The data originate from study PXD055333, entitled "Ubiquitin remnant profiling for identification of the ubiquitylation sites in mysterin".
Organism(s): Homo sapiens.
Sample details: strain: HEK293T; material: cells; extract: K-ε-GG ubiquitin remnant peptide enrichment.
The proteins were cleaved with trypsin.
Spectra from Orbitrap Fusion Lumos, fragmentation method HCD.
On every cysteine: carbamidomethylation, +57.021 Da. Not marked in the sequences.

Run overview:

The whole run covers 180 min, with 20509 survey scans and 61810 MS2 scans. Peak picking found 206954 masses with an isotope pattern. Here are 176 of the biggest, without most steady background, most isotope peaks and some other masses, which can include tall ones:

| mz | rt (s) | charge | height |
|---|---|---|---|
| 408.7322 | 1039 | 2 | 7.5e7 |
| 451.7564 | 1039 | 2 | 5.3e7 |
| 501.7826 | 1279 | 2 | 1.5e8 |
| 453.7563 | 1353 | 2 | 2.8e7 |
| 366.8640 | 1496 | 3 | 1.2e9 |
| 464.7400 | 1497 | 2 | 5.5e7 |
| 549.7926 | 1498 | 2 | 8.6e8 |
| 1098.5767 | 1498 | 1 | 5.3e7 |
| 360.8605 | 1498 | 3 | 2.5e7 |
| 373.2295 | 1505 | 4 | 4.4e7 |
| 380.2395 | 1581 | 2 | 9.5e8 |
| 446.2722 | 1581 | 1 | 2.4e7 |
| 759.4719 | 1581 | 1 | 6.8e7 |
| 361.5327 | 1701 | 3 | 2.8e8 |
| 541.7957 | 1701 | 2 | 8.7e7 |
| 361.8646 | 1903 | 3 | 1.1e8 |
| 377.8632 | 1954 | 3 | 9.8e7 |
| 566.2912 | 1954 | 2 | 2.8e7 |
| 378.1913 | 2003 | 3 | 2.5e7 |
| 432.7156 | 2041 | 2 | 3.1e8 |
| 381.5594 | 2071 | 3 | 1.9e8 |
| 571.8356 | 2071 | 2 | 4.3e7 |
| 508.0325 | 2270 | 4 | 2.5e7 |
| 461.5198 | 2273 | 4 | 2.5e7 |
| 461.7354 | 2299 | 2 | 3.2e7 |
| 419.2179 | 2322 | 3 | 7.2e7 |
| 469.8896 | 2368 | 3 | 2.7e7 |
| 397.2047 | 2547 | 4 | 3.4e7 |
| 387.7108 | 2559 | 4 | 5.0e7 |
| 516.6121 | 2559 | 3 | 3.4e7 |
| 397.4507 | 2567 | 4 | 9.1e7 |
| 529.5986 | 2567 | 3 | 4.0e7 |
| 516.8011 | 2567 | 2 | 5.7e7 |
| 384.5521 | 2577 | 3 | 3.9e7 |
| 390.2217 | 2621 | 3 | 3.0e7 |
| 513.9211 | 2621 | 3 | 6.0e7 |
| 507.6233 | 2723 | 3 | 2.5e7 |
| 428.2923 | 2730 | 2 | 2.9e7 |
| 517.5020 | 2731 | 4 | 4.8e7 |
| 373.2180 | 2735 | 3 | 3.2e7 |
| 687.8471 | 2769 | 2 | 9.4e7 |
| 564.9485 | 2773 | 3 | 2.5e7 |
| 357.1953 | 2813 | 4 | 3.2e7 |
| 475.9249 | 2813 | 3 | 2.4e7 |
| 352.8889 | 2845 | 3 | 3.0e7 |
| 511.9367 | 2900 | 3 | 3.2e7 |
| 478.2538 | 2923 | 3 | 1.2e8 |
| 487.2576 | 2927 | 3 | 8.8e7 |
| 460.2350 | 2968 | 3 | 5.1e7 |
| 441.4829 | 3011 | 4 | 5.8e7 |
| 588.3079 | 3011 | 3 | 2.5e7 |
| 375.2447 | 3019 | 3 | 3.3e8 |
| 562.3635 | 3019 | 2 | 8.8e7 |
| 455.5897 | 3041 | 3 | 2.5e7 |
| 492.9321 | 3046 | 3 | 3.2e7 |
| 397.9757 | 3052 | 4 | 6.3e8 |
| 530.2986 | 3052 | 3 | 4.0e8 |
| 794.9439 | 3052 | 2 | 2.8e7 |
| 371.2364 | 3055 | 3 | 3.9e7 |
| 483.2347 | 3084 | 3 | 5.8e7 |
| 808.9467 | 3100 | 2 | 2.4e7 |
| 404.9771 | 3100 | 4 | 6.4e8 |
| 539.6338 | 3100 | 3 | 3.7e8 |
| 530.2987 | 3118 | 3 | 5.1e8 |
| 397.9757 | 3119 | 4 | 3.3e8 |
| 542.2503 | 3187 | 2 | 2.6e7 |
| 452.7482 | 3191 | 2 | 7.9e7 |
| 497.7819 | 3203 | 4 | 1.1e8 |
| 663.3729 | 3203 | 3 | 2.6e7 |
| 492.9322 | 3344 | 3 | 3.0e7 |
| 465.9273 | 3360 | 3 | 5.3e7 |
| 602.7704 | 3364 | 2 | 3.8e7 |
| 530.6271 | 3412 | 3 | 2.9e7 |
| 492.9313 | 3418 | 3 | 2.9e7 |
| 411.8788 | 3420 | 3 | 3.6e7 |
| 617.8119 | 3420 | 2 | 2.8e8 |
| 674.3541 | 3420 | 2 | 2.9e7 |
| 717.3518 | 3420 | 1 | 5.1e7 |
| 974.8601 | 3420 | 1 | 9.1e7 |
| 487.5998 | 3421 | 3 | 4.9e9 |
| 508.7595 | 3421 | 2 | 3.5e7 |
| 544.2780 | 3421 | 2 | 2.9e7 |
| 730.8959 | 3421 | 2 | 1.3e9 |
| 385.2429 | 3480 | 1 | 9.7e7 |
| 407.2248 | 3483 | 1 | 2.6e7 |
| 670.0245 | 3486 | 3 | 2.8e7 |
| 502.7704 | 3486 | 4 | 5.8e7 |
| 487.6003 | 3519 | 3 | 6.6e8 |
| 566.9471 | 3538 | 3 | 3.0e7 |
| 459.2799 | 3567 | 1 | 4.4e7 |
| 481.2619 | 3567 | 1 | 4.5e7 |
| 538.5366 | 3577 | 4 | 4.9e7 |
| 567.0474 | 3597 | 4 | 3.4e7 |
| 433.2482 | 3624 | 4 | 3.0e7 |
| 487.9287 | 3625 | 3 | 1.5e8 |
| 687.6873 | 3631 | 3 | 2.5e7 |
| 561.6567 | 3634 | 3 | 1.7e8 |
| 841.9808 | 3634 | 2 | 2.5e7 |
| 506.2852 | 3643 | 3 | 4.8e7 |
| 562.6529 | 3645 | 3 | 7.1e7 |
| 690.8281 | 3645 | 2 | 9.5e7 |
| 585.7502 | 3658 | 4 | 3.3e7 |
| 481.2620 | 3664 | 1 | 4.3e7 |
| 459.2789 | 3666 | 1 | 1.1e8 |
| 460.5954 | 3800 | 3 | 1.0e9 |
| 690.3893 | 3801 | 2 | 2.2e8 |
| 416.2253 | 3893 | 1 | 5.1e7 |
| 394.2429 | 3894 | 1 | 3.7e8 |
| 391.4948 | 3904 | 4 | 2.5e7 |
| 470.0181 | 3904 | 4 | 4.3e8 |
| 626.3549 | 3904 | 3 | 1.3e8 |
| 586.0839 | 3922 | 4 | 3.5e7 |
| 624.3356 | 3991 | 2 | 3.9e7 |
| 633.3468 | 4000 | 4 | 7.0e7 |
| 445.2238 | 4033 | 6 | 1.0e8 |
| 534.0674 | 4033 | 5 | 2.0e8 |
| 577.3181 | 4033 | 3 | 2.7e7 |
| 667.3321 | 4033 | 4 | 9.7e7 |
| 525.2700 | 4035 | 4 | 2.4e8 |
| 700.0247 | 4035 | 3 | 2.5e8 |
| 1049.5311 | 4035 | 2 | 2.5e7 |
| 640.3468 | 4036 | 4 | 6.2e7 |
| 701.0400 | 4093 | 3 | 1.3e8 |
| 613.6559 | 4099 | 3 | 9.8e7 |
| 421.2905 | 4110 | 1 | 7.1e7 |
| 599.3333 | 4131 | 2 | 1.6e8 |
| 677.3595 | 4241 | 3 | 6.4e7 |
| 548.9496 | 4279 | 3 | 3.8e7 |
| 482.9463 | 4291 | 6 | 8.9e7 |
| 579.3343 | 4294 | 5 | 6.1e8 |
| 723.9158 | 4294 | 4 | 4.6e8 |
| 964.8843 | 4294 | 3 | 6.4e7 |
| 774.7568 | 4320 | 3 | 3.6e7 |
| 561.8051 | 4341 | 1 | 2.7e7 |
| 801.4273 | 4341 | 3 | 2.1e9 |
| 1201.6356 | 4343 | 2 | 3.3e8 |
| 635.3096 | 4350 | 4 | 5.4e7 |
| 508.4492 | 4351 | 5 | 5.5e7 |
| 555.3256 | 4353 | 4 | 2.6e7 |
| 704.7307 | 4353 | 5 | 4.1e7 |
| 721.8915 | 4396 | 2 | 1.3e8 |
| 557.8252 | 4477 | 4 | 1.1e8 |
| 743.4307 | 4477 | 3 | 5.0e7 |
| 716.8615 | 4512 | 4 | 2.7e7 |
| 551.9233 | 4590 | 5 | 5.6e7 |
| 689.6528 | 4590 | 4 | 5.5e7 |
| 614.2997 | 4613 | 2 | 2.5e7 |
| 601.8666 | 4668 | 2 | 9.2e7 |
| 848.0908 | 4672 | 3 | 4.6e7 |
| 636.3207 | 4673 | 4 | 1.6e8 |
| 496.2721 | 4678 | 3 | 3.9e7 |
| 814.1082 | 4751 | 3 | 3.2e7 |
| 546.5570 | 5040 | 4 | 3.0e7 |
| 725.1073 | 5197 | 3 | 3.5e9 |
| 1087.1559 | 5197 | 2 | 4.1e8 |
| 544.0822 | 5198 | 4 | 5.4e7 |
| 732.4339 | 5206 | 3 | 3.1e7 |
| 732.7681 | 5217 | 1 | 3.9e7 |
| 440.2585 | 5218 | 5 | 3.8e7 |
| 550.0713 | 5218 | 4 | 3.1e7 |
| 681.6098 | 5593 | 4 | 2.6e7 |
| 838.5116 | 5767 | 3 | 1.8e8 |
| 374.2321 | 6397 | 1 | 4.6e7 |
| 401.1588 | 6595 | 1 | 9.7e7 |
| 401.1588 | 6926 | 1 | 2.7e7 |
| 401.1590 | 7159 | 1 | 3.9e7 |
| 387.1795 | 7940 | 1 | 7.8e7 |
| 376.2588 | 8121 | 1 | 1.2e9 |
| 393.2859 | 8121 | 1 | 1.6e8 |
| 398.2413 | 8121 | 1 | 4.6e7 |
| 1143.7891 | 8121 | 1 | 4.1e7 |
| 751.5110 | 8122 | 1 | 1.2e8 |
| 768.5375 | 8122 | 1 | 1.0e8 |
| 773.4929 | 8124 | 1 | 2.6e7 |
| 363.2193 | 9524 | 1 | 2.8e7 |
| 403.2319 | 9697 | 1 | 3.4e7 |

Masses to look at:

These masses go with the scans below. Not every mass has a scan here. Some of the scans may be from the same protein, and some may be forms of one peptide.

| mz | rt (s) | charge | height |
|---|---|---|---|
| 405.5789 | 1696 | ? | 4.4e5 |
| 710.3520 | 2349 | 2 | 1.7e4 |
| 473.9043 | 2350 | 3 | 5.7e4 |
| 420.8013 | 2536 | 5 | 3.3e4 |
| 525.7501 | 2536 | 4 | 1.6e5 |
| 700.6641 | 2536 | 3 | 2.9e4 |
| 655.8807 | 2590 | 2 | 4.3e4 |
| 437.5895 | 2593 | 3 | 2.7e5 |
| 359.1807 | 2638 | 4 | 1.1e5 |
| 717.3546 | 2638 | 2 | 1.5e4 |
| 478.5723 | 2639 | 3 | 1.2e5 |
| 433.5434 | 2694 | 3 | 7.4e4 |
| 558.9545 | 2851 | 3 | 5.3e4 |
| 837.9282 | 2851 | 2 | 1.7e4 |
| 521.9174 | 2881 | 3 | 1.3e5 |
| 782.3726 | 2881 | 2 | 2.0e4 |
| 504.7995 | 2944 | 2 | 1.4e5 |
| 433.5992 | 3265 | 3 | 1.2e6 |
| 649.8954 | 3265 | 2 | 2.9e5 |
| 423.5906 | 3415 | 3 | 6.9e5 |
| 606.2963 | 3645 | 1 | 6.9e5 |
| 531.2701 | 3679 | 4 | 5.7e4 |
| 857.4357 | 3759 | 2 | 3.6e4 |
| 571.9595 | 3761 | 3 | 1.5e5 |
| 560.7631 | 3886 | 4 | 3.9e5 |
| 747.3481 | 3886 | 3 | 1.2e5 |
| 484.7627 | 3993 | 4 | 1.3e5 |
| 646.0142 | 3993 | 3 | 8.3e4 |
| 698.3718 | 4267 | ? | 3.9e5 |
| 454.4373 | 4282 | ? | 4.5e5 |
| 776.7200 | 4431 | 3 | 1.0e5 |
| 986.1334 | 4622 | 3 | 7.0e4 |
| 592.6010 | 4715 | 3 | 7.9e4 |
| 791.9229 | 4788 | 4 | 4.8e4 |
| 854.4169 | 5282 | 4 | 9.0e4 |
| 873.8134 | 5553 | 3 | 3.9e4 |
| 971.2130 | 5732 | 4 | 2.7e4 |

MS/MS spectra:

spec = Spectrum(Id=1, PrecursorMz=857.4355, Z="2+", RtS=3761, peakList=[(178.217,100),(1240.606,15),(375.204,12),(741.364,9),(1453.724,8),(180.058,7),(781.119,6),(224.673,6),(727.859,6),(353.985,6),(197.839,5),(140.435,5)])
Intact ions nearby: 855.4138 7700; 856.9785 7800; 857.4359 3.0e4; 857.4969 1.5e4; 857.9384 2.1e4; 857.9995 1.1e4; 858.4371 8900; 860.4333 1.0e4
What each peak is: 741.364 y6; 1240.606 y10; 1453.724 y12; 375.204 b3
Likeliest peptide: FINVGEK[+114.0429]AYSCALK [90%]
Source protein: WD repeat and HMG-box DNA-binding protein 1 (WDHD1, O75717)

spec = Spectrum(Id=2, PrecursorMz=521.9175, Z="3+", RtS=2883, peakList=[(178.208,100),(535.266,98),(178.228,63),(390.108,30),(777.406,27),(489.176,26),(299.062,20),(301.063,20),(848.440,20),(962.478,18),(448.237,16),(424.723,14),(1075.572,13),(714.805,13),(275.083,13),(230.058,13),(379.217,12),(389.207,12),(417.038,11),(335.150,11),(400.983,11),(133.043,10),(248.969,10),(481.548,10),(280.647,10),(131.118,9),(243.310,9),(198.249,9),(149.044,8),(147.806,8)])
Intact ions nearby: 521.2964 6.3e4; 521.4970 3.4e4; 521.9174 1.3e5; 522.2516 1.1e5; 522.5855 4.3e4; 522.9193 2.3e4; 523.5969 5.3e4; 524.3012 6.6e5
What each peak is: 335.150 y2; 448.237 y3; 535.266 y4; 777.406 y5; 389.207 y5(2+); 848.440 y6; 424.723 y6(2+); 962.478 y7; 1075.572 y8; 275.083 b2; 390.108 b3; 489.176 b4; 133.043 a1
Likeliest peptide: CNDVINAK[+114.0429]SICR [99%]
Source protein: WD repeat and HMG-box DNA-binding protein 1 (WDHD1, O75717)

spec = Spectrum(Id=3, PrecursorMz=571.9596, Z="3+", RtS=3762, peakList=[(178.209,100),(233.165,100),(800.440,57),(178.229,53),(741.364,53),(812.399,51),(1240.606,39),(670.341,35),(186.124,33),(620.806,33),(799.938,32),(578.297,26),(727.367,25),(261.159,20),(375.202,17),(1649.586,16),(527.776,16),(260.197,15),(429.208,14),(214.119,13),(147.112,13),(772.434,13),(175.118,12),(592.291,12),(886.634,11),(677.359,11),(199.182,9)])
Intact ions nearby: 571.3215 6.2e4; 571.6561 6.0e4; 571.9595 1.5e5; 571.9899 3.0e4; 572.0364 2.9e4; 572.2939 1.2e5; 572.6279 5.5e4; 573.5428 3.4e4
Same neutral mass as scan 1, at another charge and at about the same time. Shared peaks include that scan's b3, y6 and y10.
What each peak is: 147.112 y1; 260.197 y2; 578.297 y5; 741.364 y6; 812.399 y7; 527.776 y8(2+); 592.291 y9(2+); 1240.606 y10; 620.806 y10(2+); 670.341 y11(2+); 727.367 y12(2+); 261.159 b2; 375.202 b3; 233.165 a2; 186.124 internal NV-28; 214.119 internal NV; 429.208 internal GEK[+114.0429]
Likeliest peptide: FINVGEK[+114.0429]AYSCALK [99%]
Source protein: WD repeat and HMG-box DNA-binding protein 1 (WDHD1, O75717)

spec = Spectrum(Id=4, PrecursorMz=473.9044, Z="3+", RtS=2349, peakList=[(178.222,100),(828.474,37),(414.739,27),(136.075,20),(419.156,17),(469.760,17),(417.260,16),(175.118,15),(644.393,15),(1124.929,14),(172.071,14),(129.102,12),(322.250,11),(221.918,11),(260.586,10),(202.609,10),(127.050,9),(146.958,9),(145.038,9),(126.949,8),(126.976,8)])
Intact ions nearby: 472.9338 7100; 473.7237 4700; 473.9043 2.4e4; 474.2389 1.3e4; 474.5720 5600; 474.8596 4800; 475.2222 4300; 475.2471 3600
What each peak is: 175.118 y1; 417.260 y2; 644.393 y4; 828.474 y6; 414.739 y6(2+); 172.071 b2; 469.760 y7-18(2+); 136.075 Y immonium
Likeliest peptide: GNEYQPSNIK[+114.0429]R [99%]
Source protein: Large ribosomal subunit protein bL34m (MRPL34, Q9BQ48)

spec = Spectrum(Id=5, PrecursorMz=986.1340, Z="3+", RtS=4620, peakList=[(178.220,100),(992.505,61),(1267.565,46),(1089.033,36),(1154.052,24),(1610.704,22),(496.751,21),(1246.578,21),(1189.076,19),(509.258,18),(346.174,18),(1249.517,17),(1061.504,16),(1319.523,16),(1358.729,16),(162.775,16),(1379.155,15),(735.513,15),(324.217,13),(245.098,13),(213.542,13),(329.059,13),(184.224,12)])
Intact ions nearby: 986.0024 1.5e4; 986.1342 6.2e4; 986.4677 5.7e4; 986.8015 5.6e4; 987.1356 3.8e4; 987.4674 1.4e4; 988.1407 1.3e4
What each peak is: 509.258 y5; 992.505 y9; 496.751 y9(2+); 1267.565 y11; 1089.033 y20(2+); 1189.076 y22(2+); 1246.578 y23(2+); 346.174 b3-18
Likeliest peptide: ISYTDAEGNLGLLENVCDPSGK[+114.0429]TSSSK [60%]
Source protein: WD repeat and HMG-box DNA-binding protein 1 (WDHD1, O75717), if the peptide is right

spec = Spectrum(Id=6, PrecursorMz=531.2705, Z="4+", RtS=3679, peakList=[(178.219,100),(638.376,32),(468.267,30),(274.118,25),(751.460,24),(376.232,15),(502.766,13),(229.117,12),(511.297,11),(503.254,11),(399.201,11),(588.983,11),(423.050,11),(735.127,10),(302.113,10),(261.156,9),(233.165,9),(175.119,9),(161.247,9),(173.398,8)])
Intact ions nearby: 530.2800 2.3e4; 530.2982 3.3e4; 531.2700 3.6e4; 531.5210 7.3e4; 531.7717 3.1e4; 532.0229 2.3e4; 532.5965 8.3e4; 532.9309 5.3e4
What each peak is: 175.119 y1; 468.267 y4; 638.376 y6; 751.460 y7; 376.232 y7(2+); 302.113 b2; 274.118 a2
Likeliest peptide: DWK[+114.0429]NQDHYAVLGLGHVR [90%]
Source protein: DnaJ homolog subfamily C member 2 (DNAJC2, Q99543)

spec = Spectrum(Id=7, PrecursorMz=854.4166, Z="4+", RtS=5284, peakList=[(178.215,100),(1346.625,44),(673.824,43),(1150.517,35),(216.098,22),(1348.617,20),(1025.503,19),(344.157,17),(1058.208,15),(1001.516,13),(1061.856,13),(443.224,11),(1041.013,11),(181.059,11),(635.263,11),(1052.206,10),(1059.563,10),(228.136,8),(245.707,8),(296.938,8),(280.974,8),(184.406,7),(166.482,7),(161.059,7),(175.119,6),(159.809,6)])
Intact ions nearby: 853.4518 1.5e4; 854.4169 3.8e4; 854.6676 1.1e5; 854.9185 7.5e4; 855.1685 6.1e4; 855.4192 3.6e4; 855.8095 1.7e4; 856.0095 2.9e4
What each peak is: 175.119 y1; 635.263 y5; 1150.517 y8; 1346.625 y10; 673.824 y10(2+); 216.098 b2; 344.157 b3; 443.224 b4; 1059.563 b10-17; 228.136 internal QV
Likeliest peptide: SQQVIVQGVHELYDLEETPVSWK[+114.0429]DDTER [90%]
Source protein: Zinc-regulated GTPase metalloprotein activator 1A (ZNG1A, Q9BRT8) (or a close relative)

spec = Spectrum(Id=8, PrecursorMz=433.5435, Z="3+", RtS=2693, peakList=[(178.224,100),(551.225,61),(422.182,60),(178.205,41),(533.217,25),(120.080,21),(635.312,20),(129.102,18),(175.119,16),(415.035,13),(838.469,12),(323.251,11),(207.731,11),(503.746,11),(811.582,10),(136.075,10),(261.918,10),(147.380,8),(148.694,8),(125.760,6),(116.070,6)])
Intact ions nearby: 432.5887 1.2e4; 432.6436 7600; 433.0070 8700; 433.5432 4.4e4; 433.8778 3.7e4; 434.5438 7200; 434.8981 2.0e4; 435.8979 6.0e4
What each peak is: 175.119 y1; 422.182 y3; 551.225 y4; 635.312 b5; 533.217 y4-18; 120.080 F immonium
Likeliest peptide: TK[+114.0429]GFSLESCR [90%]
Source protein: Calpain-1 catalytic subunit (CAPN1, P07384)

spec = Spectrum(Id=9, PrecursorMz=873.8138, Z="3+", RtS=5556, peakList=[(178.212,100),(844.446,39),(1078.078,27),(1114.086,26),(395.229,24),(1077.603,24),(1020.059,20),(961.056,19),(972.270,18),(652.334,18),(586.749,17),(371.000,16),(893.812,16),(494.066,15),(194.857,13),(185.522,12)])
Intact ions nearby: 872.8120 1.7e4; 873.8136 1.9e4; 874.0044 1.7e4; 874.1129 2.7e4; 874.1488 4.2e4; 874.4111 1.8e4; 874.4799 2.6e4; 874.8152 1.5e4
What each peak is: 844.446 y7; 1020.059 y17(2+); 1077.603 y18(2+); 395.229 b4; 652.334 b7
Likeliest peptide: [-17.0265]-QVALADAILINK[+114.0429]TDLVPEEDVKK [60%]
Source protein: Zinc-regulated GTPase metalloprotein activator 1A (ZNG1A, Q9BRT8) (or a close relative), if the peptide is right

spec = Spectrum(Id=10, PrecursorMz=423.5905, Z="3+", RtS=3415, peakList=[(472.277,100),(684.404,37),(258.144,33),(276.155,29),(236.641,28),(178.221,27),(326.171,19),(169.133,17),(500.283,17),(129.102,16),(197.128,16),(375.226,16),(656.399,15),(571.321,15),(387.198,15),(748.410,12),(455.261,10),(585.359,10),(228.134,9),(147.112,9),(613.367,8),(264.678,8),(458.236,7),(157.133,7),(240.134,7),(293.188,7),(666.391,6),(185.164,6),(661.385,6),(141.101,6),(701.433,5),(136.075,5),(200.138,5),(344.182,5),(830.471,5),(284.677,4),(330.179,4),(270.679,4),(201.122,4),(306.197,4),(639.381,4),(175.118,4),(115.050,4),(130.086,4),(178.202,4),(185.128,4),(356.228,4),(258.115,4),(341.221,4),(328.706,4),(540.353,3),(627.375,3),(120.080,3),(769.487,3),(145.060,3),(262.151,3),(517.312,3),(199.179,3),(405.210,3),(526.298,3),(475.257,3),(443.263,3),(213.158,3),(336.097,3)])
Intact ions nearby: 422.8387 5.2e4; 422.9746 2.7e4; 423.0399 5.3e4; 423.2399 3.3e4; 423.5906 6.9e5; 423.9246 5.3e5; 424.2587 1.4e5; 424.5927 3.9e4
What each peak is: 147.112 y1; 276.155 y2; 375.226 y3; 472.277 y4; 236.641 y4(2+); 585.359 y5; 293.188 y5(2+); 656.399 y6; 328.706 y6(2+); 769.487 y7; 145.060 b2; 387.198 b3; 500.283 b4; 613.367 b5; 684.404 b6; 129.102 y1-18; 130.086 y1-17; 258.144 y2-18; 666.391 b6-18; 157.133 internal LA-28; 169.133 internal PV-28; 185.128 internal LA; 197.128 internal PV; 326.171 internal PVE; 356.228 internal K[+114.0429]L; 540.353 internal K[+114.0429]LLA
Likeliest peptide: SGK[+114.0429]LLAIPVEK [99%]
Source protein: WD repeat and HMG-box DNA-binding protein 1 (WDHD1, O75717)

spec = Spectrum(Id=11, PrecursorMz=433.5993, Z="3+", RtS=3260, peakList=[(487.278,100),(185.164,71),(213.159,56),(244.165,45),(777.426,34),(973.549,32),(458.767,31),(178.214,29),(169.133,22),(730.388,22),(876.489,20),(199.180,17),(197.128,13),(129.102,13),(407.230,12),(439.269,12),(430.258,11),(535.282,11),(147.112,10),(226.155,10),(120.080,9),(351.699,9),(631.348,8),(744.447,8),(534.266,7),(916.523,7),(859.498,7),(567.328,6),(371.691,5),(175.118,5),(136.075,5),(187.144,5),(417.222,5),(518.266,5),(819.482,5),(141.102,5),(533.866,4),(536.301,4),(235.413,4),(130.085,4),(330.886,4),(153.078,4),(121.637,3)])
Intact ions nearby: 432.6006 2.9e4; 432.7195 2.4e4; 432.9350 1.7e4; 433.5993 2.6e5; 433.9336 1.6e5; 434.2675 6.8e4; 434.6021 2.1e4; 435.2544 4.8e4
What each peak is: 147.112 y1; 244.165 y2; 407.230 y3; 535.282 y4; 777.426 y5; 876.489 y6; 973.549 y7; 487.278 y7(2+); 213.159 b2; 129.102 y1-18; 130.085 y1-17; 226.155 y2-18; 518.266 y4-17; 185.164 a2; 169.133 internal PV-28; 197.128 internal PV; 439.269 internal PVK[+114.0429]; 534.266 internal K[+114.0429]QY; 730.388 internal PVK[+114.0429]QY; 136.075 Y immonium
Likeliest peptide: VLIPVK[+114.0429]QYPK [99%]
Source protein: KH domain-containing, RNA-binding, signal transduction-associated protein 1 (KHDRBS1, Q07666) (or a close relative)

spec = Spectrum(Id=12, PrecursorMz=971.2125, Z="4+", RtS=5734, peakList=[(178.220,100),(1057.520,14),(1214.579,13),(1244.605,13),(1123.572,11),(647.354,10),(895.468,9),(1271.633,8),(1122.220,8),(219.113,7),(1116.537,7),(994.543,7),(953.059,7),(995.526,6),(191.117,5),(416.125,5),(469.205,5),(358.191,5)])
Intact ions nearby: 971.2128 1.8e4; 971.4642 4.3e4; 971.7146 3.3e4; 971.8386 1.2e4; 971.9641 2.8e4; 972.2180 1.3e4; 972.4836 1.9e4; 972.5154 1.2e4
What each peak is: 647.354 y5; 895.468 y7; 994.543 y8; 1123.572 y9; 1244.605 y20(2+); 219.113 b2; 191.117 a2
Likeliest peptide: AFNSVDPTFDNSVPSKSEAK[+114.0429]DNFFEVFTPVFER [30%] or AFNSVDPTFDNSVPSK[+114.0429]SEAKDNFFEVFTPVFER [30%]
Source protein: DnaJ homolog subfamily C member 2 (DNAJC2, Q99543), if the peptide is right

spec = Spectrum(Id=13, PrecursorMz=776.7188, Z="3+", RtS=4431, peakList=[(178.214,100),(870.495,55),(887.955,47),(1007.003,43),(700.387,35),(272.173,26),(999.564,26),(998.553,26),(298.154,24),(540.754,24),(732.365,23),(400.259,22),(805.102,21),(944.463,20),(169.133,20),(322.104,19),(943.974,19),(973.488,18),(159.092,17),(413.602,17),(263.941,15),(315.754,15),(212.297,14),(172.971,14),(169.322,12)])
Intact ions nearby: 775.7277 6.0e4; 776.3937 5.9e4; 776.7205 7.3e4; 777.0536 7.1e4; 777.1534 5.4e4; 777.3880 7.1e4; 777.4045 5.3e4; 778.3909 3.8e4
What each peak is: none made
Likeliest peptide: unknown

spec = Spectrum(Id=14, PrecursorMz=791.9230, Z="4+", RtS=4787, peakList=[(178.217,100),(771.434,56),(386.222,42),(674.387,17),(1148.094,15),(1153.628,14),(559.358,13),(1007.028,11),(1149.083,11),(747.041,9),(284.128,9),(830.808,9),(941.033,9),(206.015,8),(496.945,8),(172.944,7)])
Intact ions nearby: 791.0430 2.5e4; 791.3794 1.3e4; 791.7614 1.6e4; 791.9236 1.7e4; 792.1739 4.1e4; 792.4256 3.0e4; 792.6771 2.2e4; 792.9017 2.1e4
What each peak is: 559.358 y5; 674.387 y6; 1153.628 y11; 771.434 b7; 386.222 b7(2+); 1148.094 b21(2+)
Likeliest peptide: SGK[+114.0429]LVTAVSNNTIQVHTFPEGVPDGILTR [60%]
Source protein: WD repeat and HMG-box DNA-binding protein 1 (WDHD1, O75717), if the peptide is right

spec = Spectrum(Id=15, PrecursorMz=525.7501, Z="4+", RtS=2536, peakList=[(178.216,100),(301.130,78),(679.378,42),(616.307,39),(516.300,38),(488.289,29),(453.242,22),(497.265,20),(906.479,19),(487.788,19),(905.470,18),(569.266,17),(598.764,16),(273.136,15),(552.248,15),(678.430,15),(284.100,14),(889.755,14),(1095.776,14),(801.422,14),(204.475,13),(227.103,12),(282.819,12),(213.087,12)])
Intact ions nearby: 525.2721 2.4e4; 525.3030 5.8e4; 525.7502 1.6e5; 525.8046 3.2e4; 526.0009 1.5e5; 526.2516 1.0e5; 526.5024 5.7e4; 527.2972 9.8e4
What each peak is: 679.378 y6; 905.470 y8; 453.242 y8(2+); 616.307 y11(2+); 301.130 b2; 273.136 a2; 569.266 internal PDK[+114.0429]N; 906.479 y8+i
Likeliest peptide: YHPDK[+114.0429]NPDNPEAADKFK [90%]
Source protein: DnaJ homolog subfamily C member 5 (DNAJC5, Q9H3Z4)

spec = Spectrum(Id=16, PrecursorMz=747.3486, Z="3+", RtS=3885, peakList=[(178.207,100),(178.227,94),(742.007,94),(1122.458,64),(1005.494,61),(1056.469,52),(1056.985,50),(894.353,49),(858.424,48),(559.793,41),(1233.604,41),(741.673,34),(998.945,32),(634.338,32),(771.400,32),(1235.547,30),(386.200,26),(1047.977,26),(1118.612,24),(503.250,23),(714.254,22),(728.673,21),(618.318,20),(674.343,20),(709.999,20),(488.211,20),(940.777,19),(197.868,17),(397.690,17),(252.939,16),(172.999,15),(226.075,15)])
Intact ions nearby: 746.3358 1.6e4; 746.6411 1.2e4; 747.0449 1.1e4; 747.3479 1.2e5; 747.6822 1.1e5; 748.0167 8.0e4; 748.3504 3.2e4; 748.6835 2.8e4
What each peak is: 634.338 y4; 771.400 y5; 386.200 y5(2+); 858.424 y6; 1005.494 y7; 503.250 y7(2+); 559.793 y8(2+); 1233.604 y9; 1056.469 y16(2+); 894.353 b7; 1122.458 b9; 1235.547 b10; 714.254 b6-17; 741.673 parent-17(3+)
Likeliest peptide: KDDEENYLDLFSHK[+114.0429]NMK [90%] or KDDEENYLDLFSHKNMK[+114.0429] [10%]
Source protein: KH domain-containing, RNA-binding, signal transduction-associated protein 1 (KHDRBS1, Q07666)

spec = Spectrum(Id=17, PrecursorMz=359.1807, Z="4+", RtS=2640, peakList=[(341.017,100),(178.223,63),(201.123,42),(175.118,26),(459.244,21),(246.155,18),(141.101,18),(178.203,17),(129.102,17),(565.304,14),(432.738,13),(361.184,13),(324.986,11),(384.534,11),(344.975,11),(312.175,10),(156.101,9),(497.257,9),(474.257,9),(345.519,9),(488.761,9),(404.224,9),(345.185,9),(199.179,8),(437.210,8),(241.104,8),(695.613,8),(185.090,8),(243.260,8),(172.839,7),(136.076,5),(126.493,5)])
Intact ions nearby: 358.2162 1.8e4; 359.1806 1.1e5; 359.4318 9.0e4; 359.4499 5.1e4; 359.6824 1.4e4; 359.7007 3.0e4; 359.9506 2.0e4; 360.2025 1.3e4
What each peak is: 175.118 y1; 437.210 y3; 565.304 y4; 404.224 y5(2+); 432.738 y6(2+); 497.257 y7(2+); 201.123 a2
Likeliest peptide: DIDPEGK[+114.0429]KFDR [95%]
Source protein: DNA-directed RNA polymerases I, II, and III subunit RPABC3 (POLR2H, P52434)

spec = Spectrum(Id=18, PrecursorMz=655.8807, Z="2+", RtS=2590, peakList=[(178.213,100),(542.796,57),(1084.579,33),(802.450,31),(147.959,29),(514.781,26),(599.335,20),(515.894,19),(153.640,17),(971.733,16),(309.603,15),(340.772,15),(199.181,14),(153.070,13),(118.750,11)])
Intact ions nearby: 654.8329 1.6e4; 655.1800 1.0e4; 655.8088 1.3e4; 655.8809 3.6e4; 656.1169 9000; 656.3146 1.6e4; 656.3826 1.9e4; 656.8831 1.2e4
What each peak is: 802.450 y6; 1084.579 y9; 542.796 y9(2+); 599.335 y10(2+); 199.181 a2
Likeliest peptide: ILGPQGNTIK[+114.0429]R [90%]
Source protein: KH domain-containing, RNA-binding, signal transduction-associated protein 1 (KHDRBS1, Q07666)

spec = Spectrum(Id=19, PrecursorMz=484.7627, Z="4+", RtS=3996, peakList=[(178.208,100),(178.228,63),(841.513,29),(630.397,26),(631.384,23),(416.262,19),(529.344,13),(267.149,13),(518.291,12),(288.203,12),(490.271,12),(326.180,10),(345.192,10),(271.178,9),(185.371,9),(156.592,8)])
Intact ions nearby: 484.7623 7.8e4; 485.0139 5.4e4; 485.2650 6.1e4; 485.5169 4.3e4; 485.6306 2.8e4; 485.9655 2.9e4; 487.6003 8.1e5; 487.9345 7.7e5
What each peak is: 288.203 y2; 416.262 y3; 529.344 y4; 345.192 y5(2+); 271.178 y2-17
Likeliest peptide: CEKGDKLRLFCLQLR [90%]
Source protein: Myeloid cell nuclear differentiation antigen (MNDA, P41218)

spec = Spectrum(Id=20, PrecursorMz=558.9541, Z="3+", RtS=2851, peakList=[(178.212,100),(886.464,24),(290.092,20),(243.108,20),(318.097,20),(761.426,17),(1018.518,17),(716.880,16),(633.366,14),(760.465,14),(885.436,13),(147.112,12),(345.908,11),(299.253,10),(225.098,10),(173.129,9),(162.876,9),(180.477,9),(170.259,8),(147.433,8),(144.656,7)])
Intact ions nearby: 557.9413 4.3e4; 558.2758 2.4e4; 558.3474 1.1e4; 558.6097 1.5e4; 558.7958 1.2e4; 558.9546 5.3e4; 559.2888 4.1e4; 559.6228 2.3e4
What each peak is: 147.112 y1; 633.366 y5; 761.426 y6; 1018.518 y8; 716.880 y11(2+); 243.108 b2; 225.098 b2-18
Likeliest peptide: NQATK[+114.0429]EQQELLMK [90%]
Source protein: WD repeat and HMG-box DNA-binding protein 1 (WDHD1, O75717)

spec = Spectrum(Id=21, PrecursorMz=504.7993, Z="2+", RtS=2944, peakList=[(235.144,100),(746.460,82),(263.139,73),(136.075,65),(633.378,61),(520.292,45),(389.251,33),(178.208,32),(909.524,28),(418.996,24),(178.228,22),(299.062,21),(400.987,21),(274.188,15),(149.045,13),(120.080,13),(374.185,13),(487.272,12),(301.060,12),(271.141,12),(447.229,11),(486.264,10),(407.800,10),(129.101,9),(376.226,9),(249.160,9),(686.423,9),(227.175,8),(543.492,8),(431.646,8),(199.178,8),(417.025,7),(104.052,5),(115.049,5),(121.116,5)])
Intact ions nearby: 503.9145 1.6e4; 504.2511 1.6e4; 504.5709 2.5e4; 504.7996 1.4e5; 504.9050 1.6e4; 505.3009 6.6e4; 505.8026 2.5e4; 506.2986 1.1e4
What each peak is: 389.251 y2; 520.292 y3; 633.378 y4; 746.460 y5; 909.524 y6; 263.139 b2; 376.226 b3; 129.101 y1-18; 235.144 a2; 227.175 internal LL; 374.185 internal MK[+114.0429]; 487.272 internal LMK[+114.0429]; 104.052 M immonium; 136.075 Y immonium
Likeliest peptide: VYLLMK[+114.0429]K [90%] or VYLLMKK[+114.0429] [10%]
Source protein: DNA-directed RNA polymerases I, II, and III subunit RPABC3 (POLR2H, P52434)

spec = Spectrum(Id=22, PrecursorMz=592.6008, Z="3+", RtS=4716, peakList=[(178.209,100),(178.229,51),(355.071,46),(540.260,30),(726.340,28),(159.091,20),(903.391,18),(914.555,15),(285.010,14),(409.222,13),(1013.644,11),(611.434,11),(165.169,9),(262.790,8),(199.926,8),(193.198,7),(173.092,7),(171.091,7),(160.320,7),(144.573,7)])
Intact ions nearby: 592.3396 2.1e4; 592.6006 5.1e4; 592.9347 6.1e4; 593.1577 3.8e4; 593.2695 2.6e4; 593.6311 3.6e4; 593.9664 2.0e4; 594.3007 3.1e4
What each peak is: 409.222 y3; 540.260 y4; 726.340 y5; 903.391 b7; 159.091 W immonium
Likeliest peptide: VK[+114.0429]MEDGEFWMSFR [90%]
Source protein: Calpain-1 catalytic subunit (CAPN1, P07384)

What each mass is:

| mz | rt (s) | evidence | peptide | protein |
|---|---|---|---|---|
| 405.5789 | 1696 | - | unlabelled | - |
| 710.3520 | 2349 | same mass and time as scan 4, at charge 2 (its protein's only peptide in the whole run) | GNEYQPSNIK[+114.0429]R | MRPL34 (rests on one peptide) |
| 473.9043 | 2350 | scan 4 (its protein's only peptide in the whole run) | GNEYQPSNIK[+114.0429]R | MRPL34 (rests on one peptide) |
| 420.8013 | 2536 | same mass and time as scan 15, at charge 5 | YHPDK[+114.0429]NPDNPEAADKFK | DNAJC5 |
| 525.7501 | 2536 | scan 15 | YHPDK[+114.0429]NPDNPEAADKFK | DNAJC5 |
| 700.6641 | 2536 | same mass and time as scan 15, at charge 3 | YHPDK[+114.0429]NPDNPEAADKFK | DNAJC5 |
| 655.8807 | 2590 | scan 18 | ILGPQGNTIK[+114.0429]R | KHDRBS1 |
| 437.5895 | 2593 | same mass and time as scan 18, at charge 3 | ILGPQGNTIK[+114.0429]R | KHDRBS1 |
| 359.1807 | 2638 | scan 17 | DIDPEGK[+114.0429]KFDR | POLR2H |
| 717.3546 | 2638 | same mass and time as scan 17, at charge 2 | DIDPEGK[+114.0429]KFDR | POLR2H |
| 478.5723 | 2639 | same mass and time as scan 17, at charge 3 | DIDPEGK[+114.0429]KFDR | POLR2H |
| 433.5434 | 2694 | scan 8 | TK[+114.0429]GFSLESCR | CAPN1 |
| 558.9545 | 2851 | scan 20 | NQATK[+114.0429]EQQELLMK | WDHD1 |
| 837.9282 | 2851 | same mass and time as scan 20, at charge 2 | NQATK[+114.0429]EQQELLMK | WDHD1 |
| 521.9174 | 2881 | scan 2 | CNDVINAK[+114.0429]SICR | WDHD1 |
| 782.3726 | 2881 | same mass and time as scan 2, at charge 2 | CNDVINAK[+114.0429]SICR | WDHD1 |
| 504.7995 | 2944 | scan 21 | VYLLMK[+114.0429]K (site uncertain) | POLR2H |
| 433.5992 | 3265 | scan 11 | VLIPVK[+114.0429]QYPK | KHDRBS1 (or a close relative) |
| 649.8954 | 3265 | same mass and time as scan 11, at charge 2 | VLIPVK[+114.0429]QYPK | KHDRBS1 (or a close relative) |
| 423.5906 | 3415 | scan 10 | SGK[+114.0429]LLAIPVEK | WDHD1 |
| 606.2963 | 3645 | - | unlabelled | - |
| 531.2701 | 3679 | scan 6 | DWK[+114.0429]NQDHYAVLGLGHVR | DNAJC2 |
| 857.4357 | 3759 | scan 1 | FINVGEK[+114.0429]AYSCALK | WDHD1 |
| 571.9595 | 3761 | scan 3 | FINVGEK[+114.0429]AYSCALK | WDHD1 |
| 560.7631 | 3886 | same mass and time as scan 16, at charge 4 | KDDEENYLDLFSHK[+114.0429]NMK (site uncertain) | KHDRBS1 |
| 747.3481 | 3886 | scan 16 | KDDEENYLDLFSHK[+114.0429]NMK (site uncertain) | KHDRBS1 |
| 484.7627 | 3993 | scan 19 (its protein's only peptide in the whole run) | CEKGDKLRLFCLQLR | MNDA (rests on one peptide) |
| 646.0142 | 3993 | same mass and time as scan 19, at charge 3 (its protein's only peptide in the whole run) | CEKGDKLRLFCLQLR | MNDA (rests on one peptide) |
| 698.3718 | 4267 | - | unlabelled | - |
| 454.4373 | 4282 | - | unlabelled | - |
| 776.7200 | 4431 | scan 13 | unlabelled | - |
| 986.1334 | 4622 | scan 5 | ISYTDAEGNLGLLENVCDPSGK[+114.0429]TSSSK (uncertain) | WDHD1, if the peptide is right |
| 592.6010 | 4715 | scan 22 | VK[+114.0429]MEDGEFWMSFR | CAPN1 |
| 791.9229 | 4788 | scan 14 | SGK[+114.0429]LVTAVSNNTIQVHTFPEGVPDGILTR (uncertain) | WDHD1, if the peptide is right |
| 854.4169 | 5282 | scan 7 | SQQVIVQGVHELYDLEETPVSWK[+114.0429]DDTER | ZNG1A (or a close relative) |
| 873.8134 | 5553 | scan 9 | [-17.0265]-QVALADAILINK[+114.0429]TDLVPEEDVKK (uncertain) | ZNG1A (or a close relative), if the peptide is right |
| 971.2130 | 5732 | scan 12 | AFNSVDPTFDNSVPSKSEAK[+114.0429]DNFFEVFTPVFER (only a guess) | DNAJC2, if the peptide is right |

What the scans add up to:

- Scans 1, 2, 3, 10 and 20: 4 peptides of WD repeat and HMG-box DNA-binding protein 1 (WDHD1, O75717). These scans cover residues 50-63, 180-191, 198-208 and 755-767 of its 1129 residues. Scans 5 and 14 may belong here too.
- Scans 8 and 22: 2 peptides of Calpain-1 catalytic subunit (CAPN1, P07384). These scans cover residues 327-339 and 582-591 of its 714 residues.
- Scans 11, 16 and 18: 3 peptides of KH domain-containing, RNA-binding, signal transduction-associated protein 1 (KHDRBS1, Q07666). These scans cover residues 139-155, 160-169 and 176-186 of its 443 residues. 1 of the peptides could also come from a close relative.
- Scans 17 and 21: 2 peptides of DNA-directed RNA polymerases I, II, and III subunit RPABC3 (POLR2H, P52434). These scans cover residues 14-24 and 141-147 of its 150 residues.